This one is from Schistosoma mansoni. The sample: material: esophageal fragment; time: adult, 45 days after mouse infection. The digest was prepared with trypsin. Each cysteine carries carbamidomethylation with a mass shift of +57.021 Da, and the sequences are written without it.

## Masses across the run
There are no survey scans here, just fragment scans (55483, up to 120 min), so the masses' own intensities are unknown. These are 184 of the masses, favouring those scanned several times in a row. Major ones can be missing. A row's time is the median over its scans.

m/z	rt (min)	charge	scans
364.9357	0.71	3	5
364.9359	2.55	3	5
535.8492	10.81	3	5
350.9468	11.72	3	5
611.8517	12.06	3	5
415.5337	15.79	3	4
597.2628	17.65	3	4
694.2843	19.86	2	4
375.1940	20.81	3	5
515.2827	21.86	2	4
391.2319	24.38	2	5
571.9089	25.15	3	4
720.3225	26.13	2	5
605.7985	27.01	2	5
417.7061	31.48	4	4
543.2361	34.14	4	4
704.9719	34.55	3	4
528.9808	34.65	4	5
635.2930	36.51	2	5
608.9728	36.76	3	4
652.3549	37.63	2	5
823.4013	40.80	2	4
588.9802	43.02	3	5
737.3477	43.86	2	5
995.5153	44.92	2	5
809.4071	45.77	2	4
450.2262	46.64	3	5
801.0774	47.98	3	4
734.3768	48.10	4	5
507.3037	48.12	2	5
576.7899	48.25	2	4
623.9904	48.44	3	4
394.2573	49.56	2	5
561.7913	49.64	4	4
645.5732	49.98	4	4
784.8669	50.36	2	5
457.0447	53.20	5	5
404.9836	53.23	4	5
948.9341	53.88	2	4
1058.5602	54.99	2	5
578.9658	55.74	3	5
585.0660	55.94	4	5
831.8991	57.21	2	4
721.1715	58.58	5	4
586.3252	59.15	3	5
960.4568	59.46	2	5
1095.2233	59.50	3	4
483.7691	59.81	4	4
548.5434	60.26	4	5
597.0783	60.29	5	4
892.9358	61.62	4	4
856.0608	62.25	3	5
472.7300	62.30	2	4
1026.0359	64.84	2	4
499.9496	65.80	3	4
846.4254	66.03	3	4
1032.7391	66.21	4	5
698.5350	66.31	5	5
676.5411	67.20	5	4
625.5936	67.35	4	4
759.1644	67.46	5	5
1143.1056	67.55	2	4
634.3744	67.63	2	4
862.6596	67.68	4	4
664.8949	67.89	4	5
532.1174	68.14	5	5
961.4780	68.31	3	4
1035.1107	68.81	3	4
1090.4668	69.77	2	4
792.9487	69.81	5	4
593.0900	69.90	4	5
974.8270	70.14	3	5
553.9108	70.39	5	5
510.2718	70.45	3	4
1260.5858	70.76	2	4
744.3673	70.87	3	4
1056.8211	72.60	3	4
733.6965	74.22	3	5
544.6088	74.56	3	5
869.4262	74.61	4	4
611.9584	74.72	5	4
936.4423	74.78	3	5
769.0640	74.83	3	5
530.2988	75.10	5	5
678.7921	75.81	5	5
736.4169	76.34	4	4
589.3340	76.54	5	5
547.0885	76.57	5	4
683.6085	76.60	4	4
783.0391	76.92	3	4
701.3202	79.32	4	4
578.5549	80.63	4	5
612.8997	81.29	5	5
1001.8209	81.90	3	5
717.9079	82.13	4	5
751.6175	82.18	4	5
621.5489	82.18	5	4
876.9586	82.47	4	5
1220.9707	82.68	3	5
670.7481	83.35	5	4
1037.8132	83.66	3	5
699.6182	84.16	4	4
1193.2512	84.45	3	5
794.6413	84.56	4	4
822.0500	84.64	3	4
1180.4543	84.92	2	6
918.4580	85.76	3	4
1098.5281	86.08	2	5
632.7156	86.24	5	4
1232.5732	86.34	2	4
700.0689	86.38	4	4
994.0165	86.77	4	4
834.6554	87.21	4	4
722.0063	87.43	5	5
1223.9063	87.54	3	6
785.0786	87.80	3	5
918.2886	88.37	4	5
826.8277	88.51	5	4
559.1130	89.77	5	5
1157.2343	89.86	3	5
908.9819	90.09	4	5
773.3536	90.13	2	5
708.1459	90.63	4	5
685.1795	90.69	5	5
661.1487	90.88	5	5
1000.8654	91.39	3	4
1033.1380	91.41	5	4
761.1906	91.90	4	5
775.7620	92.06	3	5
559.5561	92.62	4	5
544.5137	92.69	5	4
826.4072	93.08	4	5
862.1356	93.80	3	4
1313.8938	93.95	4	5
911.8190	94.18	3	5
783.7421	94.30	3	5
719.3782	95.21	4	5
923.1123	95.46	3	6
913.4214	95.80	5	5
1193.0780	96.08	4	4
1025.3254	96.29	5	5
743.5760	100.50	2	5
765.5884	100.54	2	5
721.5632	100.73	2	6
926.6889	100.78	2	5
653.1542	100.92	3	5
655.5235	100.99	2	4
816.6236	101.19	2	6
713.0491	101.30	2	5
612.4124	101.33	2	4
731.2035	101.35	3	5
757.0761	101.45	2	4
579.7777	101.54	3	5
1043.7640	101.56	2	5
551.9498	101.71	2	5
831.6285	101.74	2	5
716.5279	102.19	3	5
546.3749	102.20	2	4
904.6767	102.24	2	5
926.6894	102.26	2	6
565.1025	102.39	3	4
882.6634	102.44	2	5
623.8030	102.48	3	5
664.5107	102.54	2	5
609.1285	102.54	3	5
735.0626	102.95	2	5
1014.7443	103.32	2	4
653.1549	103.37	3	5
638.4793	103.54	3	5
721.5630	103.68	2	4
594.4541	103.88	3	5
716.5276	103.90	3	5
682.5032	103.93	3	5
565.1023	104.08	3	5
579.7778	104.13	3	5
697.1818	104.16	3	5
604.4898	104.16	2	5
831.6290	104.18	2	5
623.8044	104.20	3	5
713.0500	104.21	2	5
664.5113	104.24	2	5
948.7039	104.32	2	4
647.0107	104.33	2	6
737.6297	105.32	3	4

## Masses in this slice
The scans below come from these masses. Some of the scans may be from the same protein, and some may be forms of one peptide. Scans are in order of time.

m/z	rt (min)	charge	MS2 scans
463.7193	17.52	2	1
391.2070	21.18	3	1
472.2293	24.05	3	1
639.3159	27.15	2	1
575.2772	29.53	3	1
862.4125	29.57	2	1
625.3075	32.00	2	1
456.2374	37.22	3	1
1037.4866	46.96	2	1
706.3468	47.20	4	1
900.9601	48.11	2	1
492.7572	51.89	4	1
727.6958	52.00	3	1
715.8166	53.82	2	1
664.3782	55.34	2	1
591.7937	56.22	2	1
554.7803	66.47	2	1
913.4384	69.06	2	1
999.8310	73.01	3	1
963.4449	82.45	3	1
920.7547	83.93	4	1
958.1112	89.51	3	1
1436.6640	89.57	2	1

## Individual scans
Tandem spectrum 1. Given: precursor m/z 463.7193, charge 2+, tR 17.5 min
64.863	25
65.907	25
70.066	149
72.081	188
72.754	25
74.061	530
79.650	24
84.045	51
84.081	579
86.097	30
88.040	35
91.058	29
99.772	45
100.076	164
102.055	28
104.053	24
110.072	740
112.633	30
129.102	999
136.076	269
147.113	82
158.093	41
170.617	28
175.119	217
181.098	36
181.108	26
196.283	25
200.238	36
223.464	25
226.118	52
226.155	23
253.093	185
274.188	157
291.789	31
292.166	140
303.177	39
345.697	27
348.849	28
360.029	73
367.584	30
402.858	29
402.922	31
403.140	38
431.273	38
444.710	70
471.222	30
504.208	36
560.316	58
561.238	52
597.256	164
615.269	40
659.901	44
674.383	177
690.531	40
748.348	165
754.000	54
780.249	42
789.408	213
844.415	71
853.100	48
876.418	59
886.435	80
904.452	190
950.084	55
Match: none found

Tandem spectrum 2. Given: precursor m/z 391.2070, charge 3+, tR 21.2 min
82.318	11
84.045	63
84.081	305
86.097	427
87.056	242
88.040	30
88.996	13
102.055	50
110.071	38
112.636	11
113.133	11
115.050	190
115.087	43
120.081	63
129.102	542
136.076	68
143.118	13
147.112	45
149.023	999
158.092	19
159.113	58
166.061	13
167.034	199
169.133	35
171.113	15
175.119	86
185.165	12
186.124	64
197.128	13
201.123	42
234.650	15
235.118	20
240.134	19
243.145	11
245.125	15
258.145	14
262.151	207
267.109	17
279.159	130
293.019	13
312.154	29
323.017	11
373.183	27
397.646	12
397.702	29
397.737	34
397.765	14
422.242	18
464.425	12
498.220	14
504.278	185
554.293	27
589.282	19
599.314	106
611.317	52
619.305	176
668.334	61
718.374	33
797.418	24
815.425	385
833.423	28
Match: GGGGKPVDLESR 0.99
Assigned peaks: [(86.10, "imm L/I"), (815.43, "y7"), (84.08, "imm K-NH3"), (87.06, "a2"), (262.15, "y2"), (115.05, "b2"), (504.28, "y4"), (619.31, "y5"), (175.12, "y1"), (84.05, "imm E-H2O"), (668.33, "b8"), (102.06, "imm E"), (718.37, "y6"), (88.04, "imm D"), (312.15, "int. PVD"), (373.18, "y3-H2O"), (797.42, "y7-H2O"), (158.09, "y1-NH3"), (245.13, "y2-NH3"), (243.15, "int. GGK")]

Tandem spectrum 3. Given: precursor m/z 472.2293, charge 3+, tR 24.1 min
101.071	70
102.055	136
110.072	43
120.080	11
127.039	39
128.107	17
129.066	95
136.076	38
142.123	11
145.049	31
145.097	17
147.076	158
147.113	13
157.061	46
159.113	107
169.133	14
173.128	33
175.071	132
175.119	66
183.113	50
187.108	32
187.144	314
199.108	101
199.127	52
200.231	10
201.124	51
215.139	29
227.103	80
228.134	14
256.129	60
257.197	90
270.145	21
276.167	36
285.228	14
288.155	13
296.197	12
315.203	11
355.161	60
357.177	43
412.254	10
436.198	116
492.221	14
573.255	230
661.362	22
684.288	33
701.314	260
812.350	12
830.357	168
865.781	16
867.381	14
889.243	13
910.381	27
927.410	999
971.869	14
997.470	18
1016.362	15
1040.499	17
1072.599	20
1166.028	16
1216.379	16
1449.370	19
Match: SSVTIPEQHCTR 0.99
Assigned peaks: [(927.41, "y7"), (187.14, "int. TI-CO"), (701.31, "y5"), (573.26, "y4"), (830.36, "y6"), (147.08, "a2"), (102.06, "imm E"), (175.07, "b2"), (436.20, "y3"), (159.11, "int. SV-CO"), (199.11, "int. PE-CO"), (227.10, "int. PE"), (101.07, "imm Q"), (175.12, "y1"), (256.13, "b3-H2O"), (355.16, "int. PEQ"), (201.12, "int. VT"), (183.11, "int. VT-H2O"), (157.06, "b2-H2O"), (110.07, "imm H"), (357.18, "b4-H2O"), (276.17, "y2"), (684.29, "y5-NH3"), (173.13, "int. VT-CO"), (187.11, "int. SV"), (215.14, "int. TI"), (910.38, "y7-NH3"), (270.15, "int. SVT-H2O"), (1040.50, "y8"), (492.22, "int. PEQH"), (288.16, "int. SVT"), (812.35, "y6-H2O")]

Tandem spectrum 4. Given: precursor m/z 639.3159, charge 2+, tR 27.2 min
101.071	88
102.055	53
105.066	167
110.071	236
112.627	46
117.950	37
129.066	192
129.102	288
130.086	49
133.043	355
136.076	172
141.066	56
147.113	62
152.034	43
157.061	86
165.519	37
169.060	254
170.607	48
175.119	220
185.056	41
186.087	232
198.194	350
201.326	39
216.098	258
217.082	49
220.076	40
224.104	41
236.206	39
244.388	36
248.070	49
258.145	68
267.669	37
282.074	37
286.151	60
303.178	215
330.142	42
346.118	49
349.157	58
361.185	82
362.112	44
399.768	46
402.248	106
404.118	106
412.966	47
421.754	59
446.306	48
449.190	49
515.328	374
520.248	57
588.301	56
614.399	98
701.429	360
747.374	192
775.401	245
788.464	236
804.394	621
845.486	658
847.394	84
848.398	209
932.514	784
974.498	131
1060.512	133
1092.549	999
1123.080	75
Match: GQCSGSSVLVQR 0.99
Assigned peaks: [(1092.55, "y10"), (932.51, "y9"), (845.49, "y8"), (515.33, "y4"), (701.43, "y6"), (133.04, "imm C(cam)"), (169.06, "b2-NH3"), (788.46, "y7"), (186.09, "b2"), (175.12, "y1"), (303.18, "y2"), (402.25, "y3"), (614.40, "y5"), (101.07, "imm Q"), (286.15, "y2-NH3"), (346.12, "b3"), (248.07, "int. CS"), (220.08, "int. CS-CO")]

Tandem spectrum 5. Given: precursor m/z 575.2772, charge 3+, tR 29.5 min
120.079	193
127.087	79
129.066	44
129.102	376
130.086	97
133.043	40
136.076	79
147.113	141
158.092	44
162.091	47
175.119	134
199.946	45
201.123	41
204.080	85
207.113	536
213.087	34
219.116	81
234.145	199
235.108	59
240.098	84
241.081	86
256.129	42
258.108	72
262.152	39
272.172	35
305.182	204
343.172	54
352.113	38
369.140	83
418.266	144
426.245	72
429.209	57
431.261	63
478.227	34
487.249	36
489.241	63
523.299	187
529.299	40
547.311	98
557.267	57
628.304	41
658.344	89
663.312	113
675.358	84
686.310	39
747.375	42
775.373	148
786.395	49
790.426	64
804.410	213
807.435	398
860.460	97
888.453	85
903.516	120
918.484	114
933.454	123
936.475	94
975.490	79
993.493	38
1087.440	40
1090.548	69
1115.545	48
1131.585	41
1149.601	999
Match: SFKDGQQEEQELASK 0.99
Assigned peaks: [(207.11, "a2"), (129.10, "y1-H2O"), (804.41, "y7"), (305.18, "y3"), (234.15, "y2"), (120.08, "imm F"), (418.27, "y4"), (147.11, "y1"), (933.45, "y8"), (663.31, "b6"), (547.31, "y5"), (130.09, "y1-NH3"), (658.34, "y6-NH3"), (235.11, "b2"), (429.21, "int. KDGQ"), (786.40, "y7-H2O"), (201.12, "y4-NH3^2"), (529.30, "y5-H2O"), (478.23, "b4")]

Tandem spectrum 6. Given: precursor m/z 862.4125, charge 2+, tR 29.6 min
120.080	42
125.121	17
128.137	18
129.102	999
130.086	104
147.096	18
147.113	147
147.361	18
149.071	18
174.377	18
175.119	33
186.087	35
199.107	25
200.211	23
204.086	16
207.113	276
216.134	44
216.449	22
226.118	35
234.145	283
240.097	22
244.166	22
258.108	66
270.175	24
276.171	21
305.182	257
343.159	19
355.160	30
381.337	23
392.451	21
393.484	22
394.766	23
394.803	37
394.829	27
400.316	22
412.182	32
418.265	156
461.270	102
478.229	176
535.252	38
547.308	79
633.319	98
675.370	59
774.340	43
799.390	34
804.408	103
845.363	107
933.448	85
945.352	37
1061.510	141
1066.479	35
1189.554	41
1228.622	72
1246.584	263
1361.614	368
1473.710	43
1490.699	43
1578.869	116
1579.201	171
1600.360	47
The same neutral mass as scan 5, at another charge and at about the same time. The peaks in common include that scan's b4, y1, y2, y3, y4, y5, y7 and y8.
Match: SFKDGQQEEQELASK 0.99
Assigned peaks: [(129.10, "y1-H2O"), (1361.61, "y12"), (234.15, "y2"), (207.11, "a2"), (1246.58, "y11"), (305.18, "y3"), (478.23, "b4"), (418.27, "y4"), (147.11, "y1"), (1061.51, "y9"), (130.09, "y1-NH3"), (804.41, "y7"), (933.45, "y8"), (547.31, "y5"), (258.11, "int. QE"), (675.37, "y6"), (216.13, "y2-H2O"), (774.34, "b7-NH3"), (120.08, "imm F"), (535.25, "b5"), (186.09, "int. GQ"), (240.10, "int. QE-H2O"), (276.17, "int. FK")]

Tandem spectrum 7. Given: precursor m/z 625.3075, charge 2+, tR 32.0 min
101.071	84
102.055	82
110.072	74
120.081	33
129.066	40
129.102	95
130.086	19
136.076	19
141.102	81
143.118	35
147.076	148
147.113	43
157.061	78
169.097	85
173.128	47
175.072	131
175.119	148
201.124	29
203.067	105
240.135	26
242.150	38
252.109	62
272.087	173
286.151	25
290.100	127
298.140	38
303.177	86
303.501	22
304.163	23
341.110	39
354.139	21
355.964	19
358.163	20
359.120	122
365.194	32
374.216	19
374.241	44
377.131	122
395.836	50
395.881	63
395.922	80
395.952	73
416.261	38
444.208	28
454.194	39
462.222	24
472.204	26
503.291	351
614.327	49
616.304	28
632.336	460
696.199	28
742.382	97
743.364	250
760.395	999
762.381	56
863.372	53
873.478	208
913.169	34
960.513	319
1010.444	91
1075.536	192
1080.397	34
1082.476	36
Match: SSDSLQESLQR 0.99
Assigned peaks: [(760.40, "y6"), (632.34, "y5"), (503.29, "y4"), (960.51, "y8"), (743.36, "y6-NH3"), (873.48, "y7"), (1075.54, "y9"), (272.09, "b3-H2O"), (175.12, "y1"), (147.08, "a2"), (175.07, "b2"), (290.10, "b3"), (359.12, "b4-H2O"), (377.13, "b4"), (203.07, "int. SD"), (742.38, "y6-H2O"), (303.18, "y2"), (101.07, "imm Q"), (102.06, "imm E"), (157.06, "b2-H2O"), (614.33, "y5-H2O"), (173.13, "int. SL-CO"), (416.26, "y3"), (242.15, "int. LQ"), (201.12, "int. SL"), (616.30, "precursor-H2O^2"), (444.21, "int. DSLQ"), (472.20, "b5-H2O"), (286.15, "y2-NH3")]

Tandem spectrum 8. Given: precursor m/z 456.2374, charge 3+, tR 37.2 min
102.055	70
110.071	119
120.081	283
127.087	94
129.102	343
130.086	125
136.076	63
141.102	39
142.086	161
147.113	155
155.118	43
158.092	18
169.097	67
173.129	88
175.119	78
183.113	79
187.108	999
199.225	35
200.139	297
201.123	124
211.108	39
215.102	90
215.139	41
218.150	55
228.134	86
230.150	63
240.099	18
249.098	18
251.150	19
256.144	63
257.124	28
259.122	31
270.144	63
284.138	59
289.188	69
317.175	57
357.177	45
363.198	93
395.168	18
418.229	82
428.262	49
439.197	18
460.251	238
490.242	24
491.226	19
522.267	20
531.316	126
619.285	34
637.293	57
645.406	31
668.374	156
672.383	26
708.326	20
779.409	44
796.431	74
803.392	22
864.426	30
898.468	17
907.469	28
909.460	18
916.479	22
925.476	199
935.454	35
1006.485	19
Match: DVNLEQHLEAAK 0.99
Assigned peaks: [(187.11, "a2"), (129.10, "y1-H2O"), (200.14, "y2-H2O"), (925.48, "y8"), (668.37, "y6"), (147.11, "y1"), (531.32, "y5"), (130.09, "y1-NH3"), (201.12, "y2-NH3"), (110.07, "imm H"), (215.10, "b2"), (228.13, "int. NL"), (418.23, "y4"), (796.43, "y7"), (102.06, "imm E"), (289.19, "y3"), (218.15, "y2"), (357.18, "int. NLE"), (779.41, "y7-NH3"), (907.47, "y8-H2O"), (251.15, "int. HL"), (395.17, "int. EQH")]

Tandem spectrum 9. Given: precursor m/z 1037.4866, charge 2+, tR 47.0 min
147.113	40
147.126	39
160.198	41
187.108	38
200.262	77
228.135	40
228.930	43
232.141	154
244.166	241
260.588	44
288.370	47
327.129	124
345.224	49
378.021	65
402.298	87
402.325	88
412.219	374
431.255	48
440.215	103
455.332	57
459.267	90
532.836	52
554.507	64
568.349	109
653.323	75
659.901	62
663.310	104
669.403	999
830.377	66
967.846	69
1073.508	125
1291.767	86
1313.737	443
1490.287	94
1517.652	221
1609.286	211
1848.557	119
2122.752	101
Match: QTGGIVDSNQCEDPINIGR isolated at M+1 0.90
Assigned peaks: [(669.40, "y6"), (1517.65, "y13"), (232.14, "y2"), (1073.51, "y9"), (327.13, "b4-NH3"), (440.22, "b5-NH3"), (459.27, "y4"), (653.32, "b7-H2O"), (345.22, "y3"), (228.14, "int. GGI")]

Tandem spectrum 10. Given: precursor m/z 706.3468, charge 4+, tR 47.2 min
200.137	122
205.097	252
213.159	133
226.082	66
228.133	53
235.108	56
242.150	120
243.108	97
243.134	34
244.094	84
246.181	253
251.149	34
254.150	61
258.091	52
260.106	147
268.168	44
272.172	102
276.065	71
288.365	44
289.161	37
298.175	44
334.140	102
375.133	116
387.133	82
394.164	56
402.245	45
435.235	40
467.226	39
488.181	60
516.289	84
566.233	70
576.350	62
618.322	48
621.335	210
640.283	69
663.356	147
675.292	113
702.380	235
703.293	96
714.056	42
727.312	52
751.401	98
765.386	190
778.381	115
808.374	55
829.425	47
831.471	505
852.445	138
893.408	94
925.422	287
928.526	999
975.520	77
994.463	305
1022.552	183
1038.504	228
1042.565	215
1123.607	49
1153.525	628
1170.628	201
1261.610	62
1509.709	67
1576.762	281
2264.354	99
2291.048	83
Match: DQANHHPSIVITPCETGLTFDKDVK 0.90
Assigned peaks: [(246.18, "y2"), (1022.55, "y9"), (852.45, "y7"), (751.40, "y6"), (703.29, "b6"), (244.09, "b2"), (566.23, "b5"), (226.08, "b2-H2O"), (1123.61, "y10")]
Probably mixed in: FGEESPYHQNPPLSVYPR (3+, m/z 706.34): b2 205.10, y2 272.17, b3 334.14, y3 435.24, y5 621.34, y7 831.47, y8 928.53, y9 1042.57, y10 1170.63

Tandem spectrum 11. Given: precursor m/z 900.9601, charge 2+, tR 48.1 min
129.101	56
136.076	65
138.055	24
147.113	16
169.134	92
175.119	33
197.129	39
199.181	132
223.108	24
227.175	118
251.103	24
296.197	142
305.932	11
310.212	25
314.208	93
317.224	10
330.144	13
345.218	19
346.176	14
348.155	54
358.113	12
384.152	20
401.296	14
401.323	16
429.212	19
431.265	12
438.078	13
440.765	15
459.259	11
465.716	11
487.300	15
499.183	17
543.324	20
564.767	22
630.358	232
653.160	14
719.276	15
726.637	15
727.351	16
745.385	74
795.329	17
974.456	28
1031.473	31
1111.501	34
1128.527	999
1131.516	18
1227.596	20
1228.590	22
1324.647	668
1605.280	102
Match: LISYPVPGNDDSPTAVR 0.99
Assigned peaks: [(1128.53, "y11"), (1324.65, "y13"), (630.36, "y6"), (296.20, "b3-H2O"), (199.18, "a2"), (227.18, "b2"), (314.21, "b3"), (169.13, "int. PV-CO"), (745.39, "y7"), (136.08, "imm Y"), (348.16, "int. SYP"), (197.13, "int. PV"), (1111.50, "y11-NH3"), (175.12, "y1"), (1031.47, "y10"), (974.46, "y9"), (251.10, "int. SY"), (223.11, "int. SY-CO"), (564.77, "y11^2"), (1228.59, "y12 13C"), (384.15, "int. PGND"), (543.32, "y5"), (1227.60, "y12"), (330.14, "int. SYP-H2O"), (459.26, "b4-H2O")]

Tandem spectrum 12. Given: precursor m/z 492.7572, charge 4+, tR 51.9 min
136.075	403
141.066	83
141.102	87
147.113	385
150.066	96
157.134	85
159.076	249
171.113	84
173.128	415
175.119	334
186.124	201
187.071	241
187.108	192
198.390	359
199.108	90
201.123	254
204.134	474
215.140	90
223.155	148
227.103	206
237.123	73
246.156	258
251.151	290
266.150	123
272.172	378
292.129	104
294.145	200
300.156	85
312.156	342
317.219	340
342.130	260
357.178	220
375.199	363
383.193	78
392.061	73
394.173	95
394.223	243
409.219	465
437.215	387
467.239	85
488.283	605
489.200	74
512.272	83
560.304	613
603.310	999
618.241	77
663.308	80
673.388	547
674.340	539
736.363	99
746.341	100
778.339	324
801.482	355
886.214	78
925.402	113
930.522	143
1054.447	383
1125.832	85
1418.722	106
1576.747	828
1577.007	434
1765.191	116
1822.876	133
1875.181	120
Match: IGELHPEDFEKLNELGK 0.99
Assigned peaks: [(560.30, "y5"), (673.39, "y6"), (204.13, "y2"), (437.22, "int. GELH"), (147.11, "y1"), (801.48, "y7"), (317.22, "y3"), (342.13, "int. PED"), (357.18, "int. LNE"), (186.12, "y2-H2O"), (187.11, "y2-NH3"), (930.52, "y8"), (1418.72, "y12"), (746.34, "int. PEDFEK"), (300.16, "b3"), (171.11, "b2"), (618.24, "int. PEDFE"), (489.20, "int. PEDF")]

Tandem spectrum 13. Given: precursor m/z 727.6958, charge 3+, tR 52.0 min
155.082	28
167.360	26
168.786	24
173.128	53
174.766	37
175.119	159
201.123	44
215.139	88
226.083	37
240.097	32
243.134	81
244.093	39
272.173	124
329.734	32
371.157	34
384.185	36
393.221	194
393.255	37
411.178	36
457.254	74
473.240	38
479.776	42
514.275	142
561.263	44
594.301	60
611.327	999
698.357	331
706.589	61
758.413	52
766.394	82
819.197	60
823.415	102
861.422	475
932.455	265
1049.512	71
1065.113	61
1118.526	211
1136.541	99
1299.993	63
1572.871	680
Match: LELCHLGPESIAYSPGPANR 0.99
Assigned peaks: [(611.33, "y6"), (861.42, "y8"), (698.36, "y7"), (932.46, "y9"), (1118.53, "b10-H2O"), (175.12, "y1"), (514.28, "y5"), (823.42, "b7"), (1136.54, "b10"), (215.14, "a2"), (766.39, "b6"), (243.13, "b2"), (457.25, "y4"), (1049.51, "b9"), (594.30, "y6-NH3"), (173.13, "int. SI-CO"), (201.12, "int. SI"), (371.16, "int. GPES"), (155.08, "int. GP")]

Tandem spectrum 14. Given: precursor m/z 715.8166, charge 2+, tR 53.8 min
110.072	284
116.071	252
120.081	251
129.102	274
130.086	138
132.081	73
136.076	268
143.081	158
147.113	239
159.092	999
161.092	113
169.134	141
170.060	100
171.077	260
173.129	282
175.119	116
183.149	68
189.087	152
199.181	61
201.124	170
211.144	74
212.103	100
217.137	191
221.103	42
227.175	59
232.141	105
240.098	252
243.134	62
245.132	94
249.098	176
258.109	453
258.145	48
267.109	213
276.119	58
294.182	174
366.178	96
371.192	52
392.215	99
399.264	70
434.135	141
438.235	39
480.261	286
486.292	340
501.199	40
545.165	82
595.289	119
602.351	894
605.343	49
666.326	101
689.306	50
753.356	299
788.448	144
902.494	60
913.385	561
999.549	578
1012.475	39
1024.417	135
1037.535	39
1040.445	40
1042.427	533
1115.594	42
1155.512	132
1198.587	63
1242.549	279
Match: STSLECSADWFK 0.99
Assigned peaks: [(159.09, "imm W"), (913.39, "y7"), (1042.43, "y8"), (258.11, "b3-H2O"), (753.36, "y6"), (480.26, "y3"), (173.13, "int. SL-CO"), (1242.55, "y10"), (129.10, "y1-H2O"), (171.08, "b2-H2O"), (120.08, "imm F"), (147.11, "y1"), (294.18, "y2"), (201.12, "int. SL"), (189.09, "b2"), (434.14, "int. CSAD"), (130.09, "y1-NH3"), (1024.42, "y8-H2O"), (1155.51, "y9"), (595.29, "y4"), (161.09, "a2"), (666.33, "y5"), (243.13, "int. LE"), (276.12, "b3"), (371.19, "b4-H2O")]

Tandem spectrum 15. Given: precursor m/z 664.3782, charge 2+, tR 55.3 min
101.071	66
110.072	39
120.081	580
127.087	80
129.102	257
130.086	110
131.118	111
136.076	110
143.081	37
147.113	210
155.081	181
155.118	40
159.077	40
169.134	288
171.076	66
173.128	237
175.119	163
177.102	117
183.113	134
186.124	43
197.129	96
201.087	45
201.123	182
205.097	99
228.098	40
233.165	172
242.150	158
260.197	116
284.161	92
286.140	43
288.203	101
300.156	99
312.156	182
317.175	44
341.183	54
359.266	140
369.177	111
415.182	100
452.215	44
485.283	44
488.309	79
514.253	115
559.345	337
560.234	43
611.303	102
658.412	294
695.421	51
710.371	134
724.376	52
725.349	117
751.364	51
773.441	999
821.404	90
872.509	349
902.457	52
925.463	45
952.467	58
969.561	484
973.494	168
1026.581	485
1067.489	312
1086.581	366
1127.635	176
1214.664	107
Match: ISTGPVDVAEVLK 0.99
Assigned peaks: [(773.44, "y7"), (1026.58, "y10"), (969.56, "y9"), (872.51, "y8"), (559.35, "y5"), (658.41, "y6"), (169.13, "int. PV-CO"), (129.10, "y1-H2O"), (173.13, "a2"), (147.11, "y1"), (312.16, "int. PVD"), (201.12, "b2"), (155.08, "int. GP"), (1127.64, "y11"), (359.27, "y3"), (183.11, "b2-H2O"), (260.20, "y2"), (369.18, "int. GPVD"), (130.09, "y1-NH3"), (1214.66, "y12"), (611.30, "int. PVDVAE"), (415.18, "int. DVAE"), (300.16, "int. VAE"), (197.13, "int. PV"), (284.16, "b3-H2O"), (127.09, "int. GP-CO"), (488.31, "y4"), (341.18, "b4-H2O"), (201.09, "int. AE"), (485.28, "y9^2"), (286.14, "int. DVA"), (159.08, "int. TG")]

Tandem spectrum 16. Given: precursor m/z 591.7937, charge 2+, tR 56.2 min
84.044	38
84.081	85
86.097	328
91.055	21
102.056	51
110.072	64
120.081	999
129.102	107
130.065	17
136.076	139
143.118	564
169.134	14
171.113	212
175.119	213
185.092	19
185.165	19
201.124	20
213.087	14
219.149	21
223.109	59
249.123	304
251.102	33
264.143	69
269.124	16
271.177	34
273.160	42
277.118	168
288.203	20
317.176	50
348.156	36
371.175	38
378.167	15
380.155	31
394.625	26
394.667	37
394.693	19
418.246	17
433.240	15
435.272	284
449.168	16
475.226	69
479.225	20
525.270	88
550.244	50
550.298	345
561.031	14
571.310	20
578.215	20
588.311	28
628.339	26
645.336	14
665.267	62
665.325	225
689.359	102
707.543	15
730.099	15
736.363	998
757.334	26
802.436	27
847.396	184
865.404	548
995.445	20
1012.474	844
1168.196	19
Match: AVFEADDFIR 0.99
Assigned peaks: [(120.08, "imm F"), (736.36, "y6"), (1012.47, "y8"), (143.12, "a2"), (865.40, "y7"), (550.30, "y4"), (86.10, "imm L/I"), (249.12, "int. FE-CO"), (435.27, "y3"), (665.33, "y5"), (175.12, "y1"), (171.11, "b2"), (847.40, "y7-H2O"), (277.12, "int. FE"), (102.06, "imm E"), (84.04, "imm E-H2O"), (348.16, "int. FEA"), (271.18, "y2-NH3"), (288.20, "y2"), (995.45, "y8-NH3"), (418.25, "y3-NH3"), (449.17, "int. ADDF")]

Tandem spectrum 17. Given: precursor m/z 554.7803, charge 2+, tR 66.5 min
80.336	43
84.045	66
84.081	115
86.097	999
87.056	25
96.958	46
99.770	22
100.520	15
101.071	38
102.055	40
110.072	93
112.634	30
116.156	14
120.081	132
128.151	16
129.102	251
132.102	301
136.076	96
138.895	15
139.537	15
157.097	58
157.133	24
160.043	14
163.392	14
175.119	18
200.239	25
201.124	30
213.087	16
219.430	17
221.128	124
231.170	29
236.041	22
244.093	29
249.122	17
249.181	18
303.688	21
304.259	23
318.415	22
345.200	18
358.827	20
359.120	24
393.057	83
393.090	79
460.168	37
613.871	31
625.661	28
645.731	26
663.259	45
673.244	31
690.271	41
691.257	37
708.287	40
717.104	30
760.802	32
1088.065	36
Match: TFTDNELGVL 0.90
Assigned peaks: [(86.10, "imm L/I"), (132.10, "y1"), (129.10, "int. GV-CO"), (120.08, "imm F"), (221.13, "a2"), (84.05, "imm E-H2O"), (157.10, "int. GV"), (690.27, "b6-H2O"), (708.29, "b6"), (102.06, "imm E"), (691.26, "b6-NH3"), (460.17, "int. TDNE"), (244.09, "int. NE"), (231.17, "y2"), (87.06, "imm N"), (359.12, "int. DNE"), (249.12, "b2")]

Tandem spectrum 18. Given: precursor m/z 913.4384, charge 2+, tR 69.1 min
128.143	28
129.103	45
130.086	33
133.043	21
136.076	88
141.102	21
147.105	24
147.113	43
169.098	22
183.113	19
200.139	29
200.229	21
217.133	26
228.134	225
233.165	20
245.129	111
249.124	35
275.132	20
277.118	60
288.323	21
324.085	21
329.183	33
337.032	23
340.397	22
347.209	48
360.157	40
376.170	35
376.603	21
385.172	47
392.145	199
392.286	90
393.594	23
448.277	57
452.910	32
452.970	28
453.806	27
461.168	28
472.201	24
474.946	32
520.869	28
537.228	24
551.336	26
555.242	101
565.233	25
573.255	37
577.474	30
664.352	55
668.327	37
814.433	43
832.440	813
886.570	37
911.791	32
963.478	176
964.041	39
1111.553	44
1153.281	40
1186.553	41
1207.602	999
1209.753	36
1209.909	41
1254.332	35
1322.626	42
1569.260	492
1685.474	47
Match: GGLFEDPFMPATDSTIK 0.99
Assigned peaks: [(1207.60, "y11"), (832.44, "y8"), (228.13, "b3"), (392.15, "int. FED"), (963.48, "y9"), (245.13, "int. PF"), (277.12, "int. FE"), (448.28, "y4"), (664.35, "y6"), (385.17, "int. PATD"), (129.10, "y1-H2O"), (147.11, "y1"), (814.43, "y8-H2O"), (1322.63, "y12"), (360.16, "int. DPF"), (573.26, "int. PATDST"), (249.12, "int. FE-CO"), (376.17, "int. PFM"), (130.09, "y1-NH3"), (200.14, "a3"), (217.13, "int. PF-CO"), (472.20, "int. PATDS"), (169.10, "int. PA"), (141.10, "int. PA-CO")]

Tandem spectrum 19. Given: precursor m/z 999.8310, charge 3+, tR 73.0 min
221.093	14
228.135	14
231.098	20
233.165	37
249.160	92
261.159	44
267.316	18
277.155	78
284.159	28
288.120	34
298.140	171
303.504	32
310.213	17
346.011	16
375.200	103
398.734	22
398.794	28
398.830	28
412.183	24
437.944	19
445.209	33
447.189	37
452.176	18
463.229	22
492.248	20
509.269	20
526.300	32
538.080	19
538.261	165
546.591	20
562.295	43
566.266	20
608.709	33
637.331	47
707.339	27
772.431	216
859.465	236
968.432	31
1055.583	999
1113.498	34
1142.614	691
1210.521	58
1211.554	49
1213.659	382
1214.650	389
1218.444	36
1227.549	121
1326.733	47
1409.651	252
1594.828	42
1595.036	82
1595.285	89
Match: GLLNQDDVEENPAEFIASPVSPIVNSSR 0.90
Assigned peaks: [(1055.58, "y10"), (1142.61, "y11"), (1213.66, "y12"), (859.47, "y8"), (772.43, "y7"), (298.14, "int. PAE"), (1227.55, "b11"), (1210.52, "b11-NH3"), (1326.73, "y13"), (261.16, "int. FI"), (562.30, "y5"), (233.17, "int. FI-CO"), (1113.50, "b10"), (445.21, "y4-H2O"), (526.30, "b5"), (284.16, "int. SPV"), (412.18, "int. ENPA"), (463.23, "y4"), (509.27, "b5-NH3"), (310.21, "int. PIV"), (228.14, "int. LN")]

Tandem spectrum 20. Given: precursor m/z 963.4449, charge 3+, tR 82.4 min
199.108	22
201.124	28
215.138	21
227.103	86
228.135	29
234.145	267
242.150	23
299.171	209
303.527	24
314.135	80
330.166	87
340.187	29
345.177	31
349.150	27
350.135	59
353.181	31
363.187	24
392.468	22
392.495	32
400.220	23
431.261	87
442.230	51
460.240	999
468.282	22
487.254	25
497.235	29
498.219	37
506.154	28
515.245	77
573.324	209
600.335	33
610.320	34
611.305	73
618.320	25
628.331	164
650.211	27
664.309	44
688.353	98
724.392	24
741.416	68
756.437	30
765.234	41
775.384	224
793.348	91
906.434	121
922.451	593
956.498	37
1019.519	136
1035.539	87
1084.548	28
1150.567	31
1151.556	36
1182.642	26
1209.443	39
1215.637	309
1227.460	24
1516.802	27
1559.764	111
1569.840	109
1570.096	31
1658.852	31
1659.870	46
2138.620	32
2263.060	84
Match: NALTDLIQGYSGDM(ox)ENDIFSDLPESK 0.99
Assigned peaks: [(460.24, "y4"), (922.45, "y8"), (234.15, "y2"), (775.38, "y7"), (573.32, "y5"), (299.17, "b3"), (628.33, "b6"), (688.35, "y6"), (330.17, "int. LTD"), (1035.54, "y9"), (227.10, "int. PE"), (314.14, "int. PES"), (515.25, "b5"), (611.31, "b6-NH3"), (741.42, "b7"), (350.14, "int. FSD"), (442.23, "y4-H2O"), (498.22, "b5-NH3"), (610.32, "b6-H2O"), (600.34, "a6"), (1150.57, "y10"), (345.18, "y3-H2O"), (340.19, "int. LPE"), (497.24, "b5-H2O"), (506.15, "int. DM(ox)EN"), (349.15, "int. QGY"), (487.25, "a5"), (363.19, "y3"), (724.39, "b7-NH3"), (242.15, "int. IQ"), (400.22, "b4"), (199.11, "int. PE-CO"), (215.14, "int. LT")]

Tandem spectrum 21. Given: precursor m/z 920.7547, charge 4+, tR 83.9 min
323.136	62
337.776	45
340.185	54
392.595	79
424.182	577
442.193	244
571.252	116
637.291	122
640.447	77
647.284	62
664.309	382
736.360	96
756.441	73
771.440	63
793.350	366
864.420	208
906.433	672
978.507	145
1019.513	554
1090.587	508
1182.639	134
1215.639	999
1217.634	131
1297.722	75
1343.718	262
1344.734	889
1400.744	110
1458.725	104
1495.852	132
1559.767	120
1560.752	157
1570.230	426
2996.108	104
Match: no reliable match

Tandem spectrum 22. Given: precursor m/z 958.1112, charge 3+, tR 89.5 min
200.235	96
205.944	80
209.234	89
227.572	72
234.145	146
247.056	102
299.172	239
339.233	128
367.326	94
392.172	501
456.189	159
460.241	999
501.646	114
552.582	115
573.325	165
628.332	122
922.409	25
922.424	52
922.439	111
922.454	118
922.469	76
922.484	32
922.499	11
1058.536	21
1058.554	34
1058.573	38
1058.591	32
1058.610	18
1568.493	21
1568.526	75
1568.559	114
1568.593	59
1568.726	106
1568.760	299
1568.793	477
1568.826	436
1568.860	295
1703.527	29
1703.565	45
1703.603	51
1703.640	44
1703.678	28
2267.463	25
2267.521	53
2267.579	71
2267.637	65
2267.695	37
Relative to scan 20, this peptide measures about 16.00 Da lighter. The peaks in common include that scan's b3, b6, y2, y4, y5 and y8.
Match: NALTDLIQGYSGDMENDIFSDLPESK 0.60
Assigned peaks: [(460.24, "y4"), (299.17, "b3"), (573.33, "y5"), (234.15, "y2"), (628.33, "b6"), (922.45, "y8")]

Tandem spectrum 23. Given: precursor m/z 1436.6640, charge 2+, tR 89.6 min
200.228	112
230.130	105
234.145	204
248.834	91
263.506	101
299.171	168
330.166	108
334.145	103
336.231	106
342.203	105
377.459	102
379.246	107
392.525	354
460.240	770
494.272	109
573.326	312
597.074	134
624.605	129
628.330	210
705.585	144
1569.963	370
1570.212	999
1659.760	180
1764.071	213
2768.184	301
Relative to scan 20, the neutral mass is about 16.00 Da lighter. Recurring here: scan 20's b3, b6, y2, y4 and y5.
Match: NALTDLIQGYSGDMENDIFSDLPESK 0.60
Assigned peaks: [(460.24, "y4"), (573.33, "y5"), (628.33, "b6"), (234.15, "y2"), (299.17, "b3"), (330.17, "int. LTD"), (342.20, "int. DLI")]

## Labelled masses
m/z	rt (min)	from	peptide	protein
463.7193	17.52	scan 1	no label	-
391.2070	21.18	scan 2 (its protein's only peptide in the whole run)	GGGGKPVDLESR	Putative small VCP/p97-interacting protein (A0A3Q0KUD3) (rests on one peptide)
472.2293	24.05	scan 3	SSVTIPEQHCTR	PUR-alpha
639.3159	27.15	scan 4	GQCSGSSVLVQR	Family C2 unassigned peptidase (C02 family) (A0A3Q0KBN6)
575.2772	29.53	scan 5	SFKDGQQEEQELASK	PUR-alpha
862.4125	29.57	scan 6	SFKDGQQEEQELASK	PUR-alpha
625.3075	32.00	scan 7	SSDSLQESLQR	mitogen-activated protein kinase kinase (A0A3Q0KDI9)
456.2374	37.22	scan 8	DVNLEQHLEAAK	mitogen-activated protein kinase kinase (A0A3Q0KDI9)
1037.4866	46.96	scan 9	QTGGIVDSNQCEDPINIGR isolated at M+1	mitogen-activated protein kinase kinase (A0A3Q0KDI9)
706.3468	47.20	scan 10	DQANHHPSIVITPCETGLTFDKDVK	Nebula, putative (G4M1T0)
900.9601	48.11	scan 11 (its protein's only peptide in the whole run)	LISYPVPGNDDSPTAVR	Small ribosomal subunit protein uS2m (G4VSZ7) (rests on one peptide)
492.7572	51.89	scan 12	IGELHPEDFEKLNELGK	mitogen-activated protein kinase kinase (A0A3Q0KDI9)
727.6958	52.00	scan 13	LELCHLGPESIAYSPGPANR	Family C2 unassigned peptidase (C02 family) (A0A3Q0KBN6)
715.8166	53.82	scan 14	STSLECSADWFK	Family C2 unassigned peptidase (C02 family) (A0A3Q0KBN6)
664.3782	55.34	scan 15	ISTGPVDVAEVLK	mitogen-activated protein kinase kinase (A0A3Q0KDI9)
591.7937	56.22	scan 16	AVFEADDFIR	Family C2 unassigned peptidase (C02 family) (A0A3Q0KBN6)
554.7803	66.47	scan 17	TFTDNELGVL	NADH dehydrogenase [ubiquinone] 1 beta subcomplex subunit 2, mitochondrial (A0A5K4FDZ4)
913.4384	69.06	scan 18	GGLFEDPFMPATDSTIK	Family C2 unassigned peptidase (C02 family) (A0A3Q0KBN6)
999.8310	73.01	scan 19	GLLNQDDVEENPAEFIASPVSPIVNSSR	Nebula, putative (G4M1T0)
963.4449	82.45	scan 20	NALTDLIQGYSGDM(ox)ENDIFSDLPESK	PUR-alpha
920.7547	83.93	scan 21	no label	-
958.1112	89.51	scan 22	NALTDLIQGYSGDMENDIFSDLPESK (uncertain)	PUR-alpha, if the peptide is right
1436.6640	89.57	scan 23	NALTDLIQGYSGDMENDIFSDLPESK (uncertain)	PUR-alpha, if the peptide is right

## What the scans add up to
- Scans 3, 5, 6 and 20: 3 peptides of PUR-alpha-like protein (PUR-alpha, Q9NGC4). These scans cover residues 9-23, 147-172 and 205-216 of its 267 residues. Scans 22 and 23 may belong here too.
- Scans 4, 13, 14, 16 and 18: 5 peptides of Family C2 unassigned peptidase (C02 family) (A0A3Q0KBN6). These scans cover residues 3-14, 18-29, 39-55, 338-357 and 690-699 of its 704 residues.
- Scans 7, 8, 9, 12 and 15: 5 peptides of mitogen-activated protein kinase kinase (A0A3Q0KDI9). These scans cover residues 48-58, 146-158, 183-199, 404-415 and 507-525 of its 545 residues.
- Scans 10 and 19: 2 peptides of Nebula, putative (G4M1T0). These scans cover residues 185-212 and 322-346 of its 359 residues.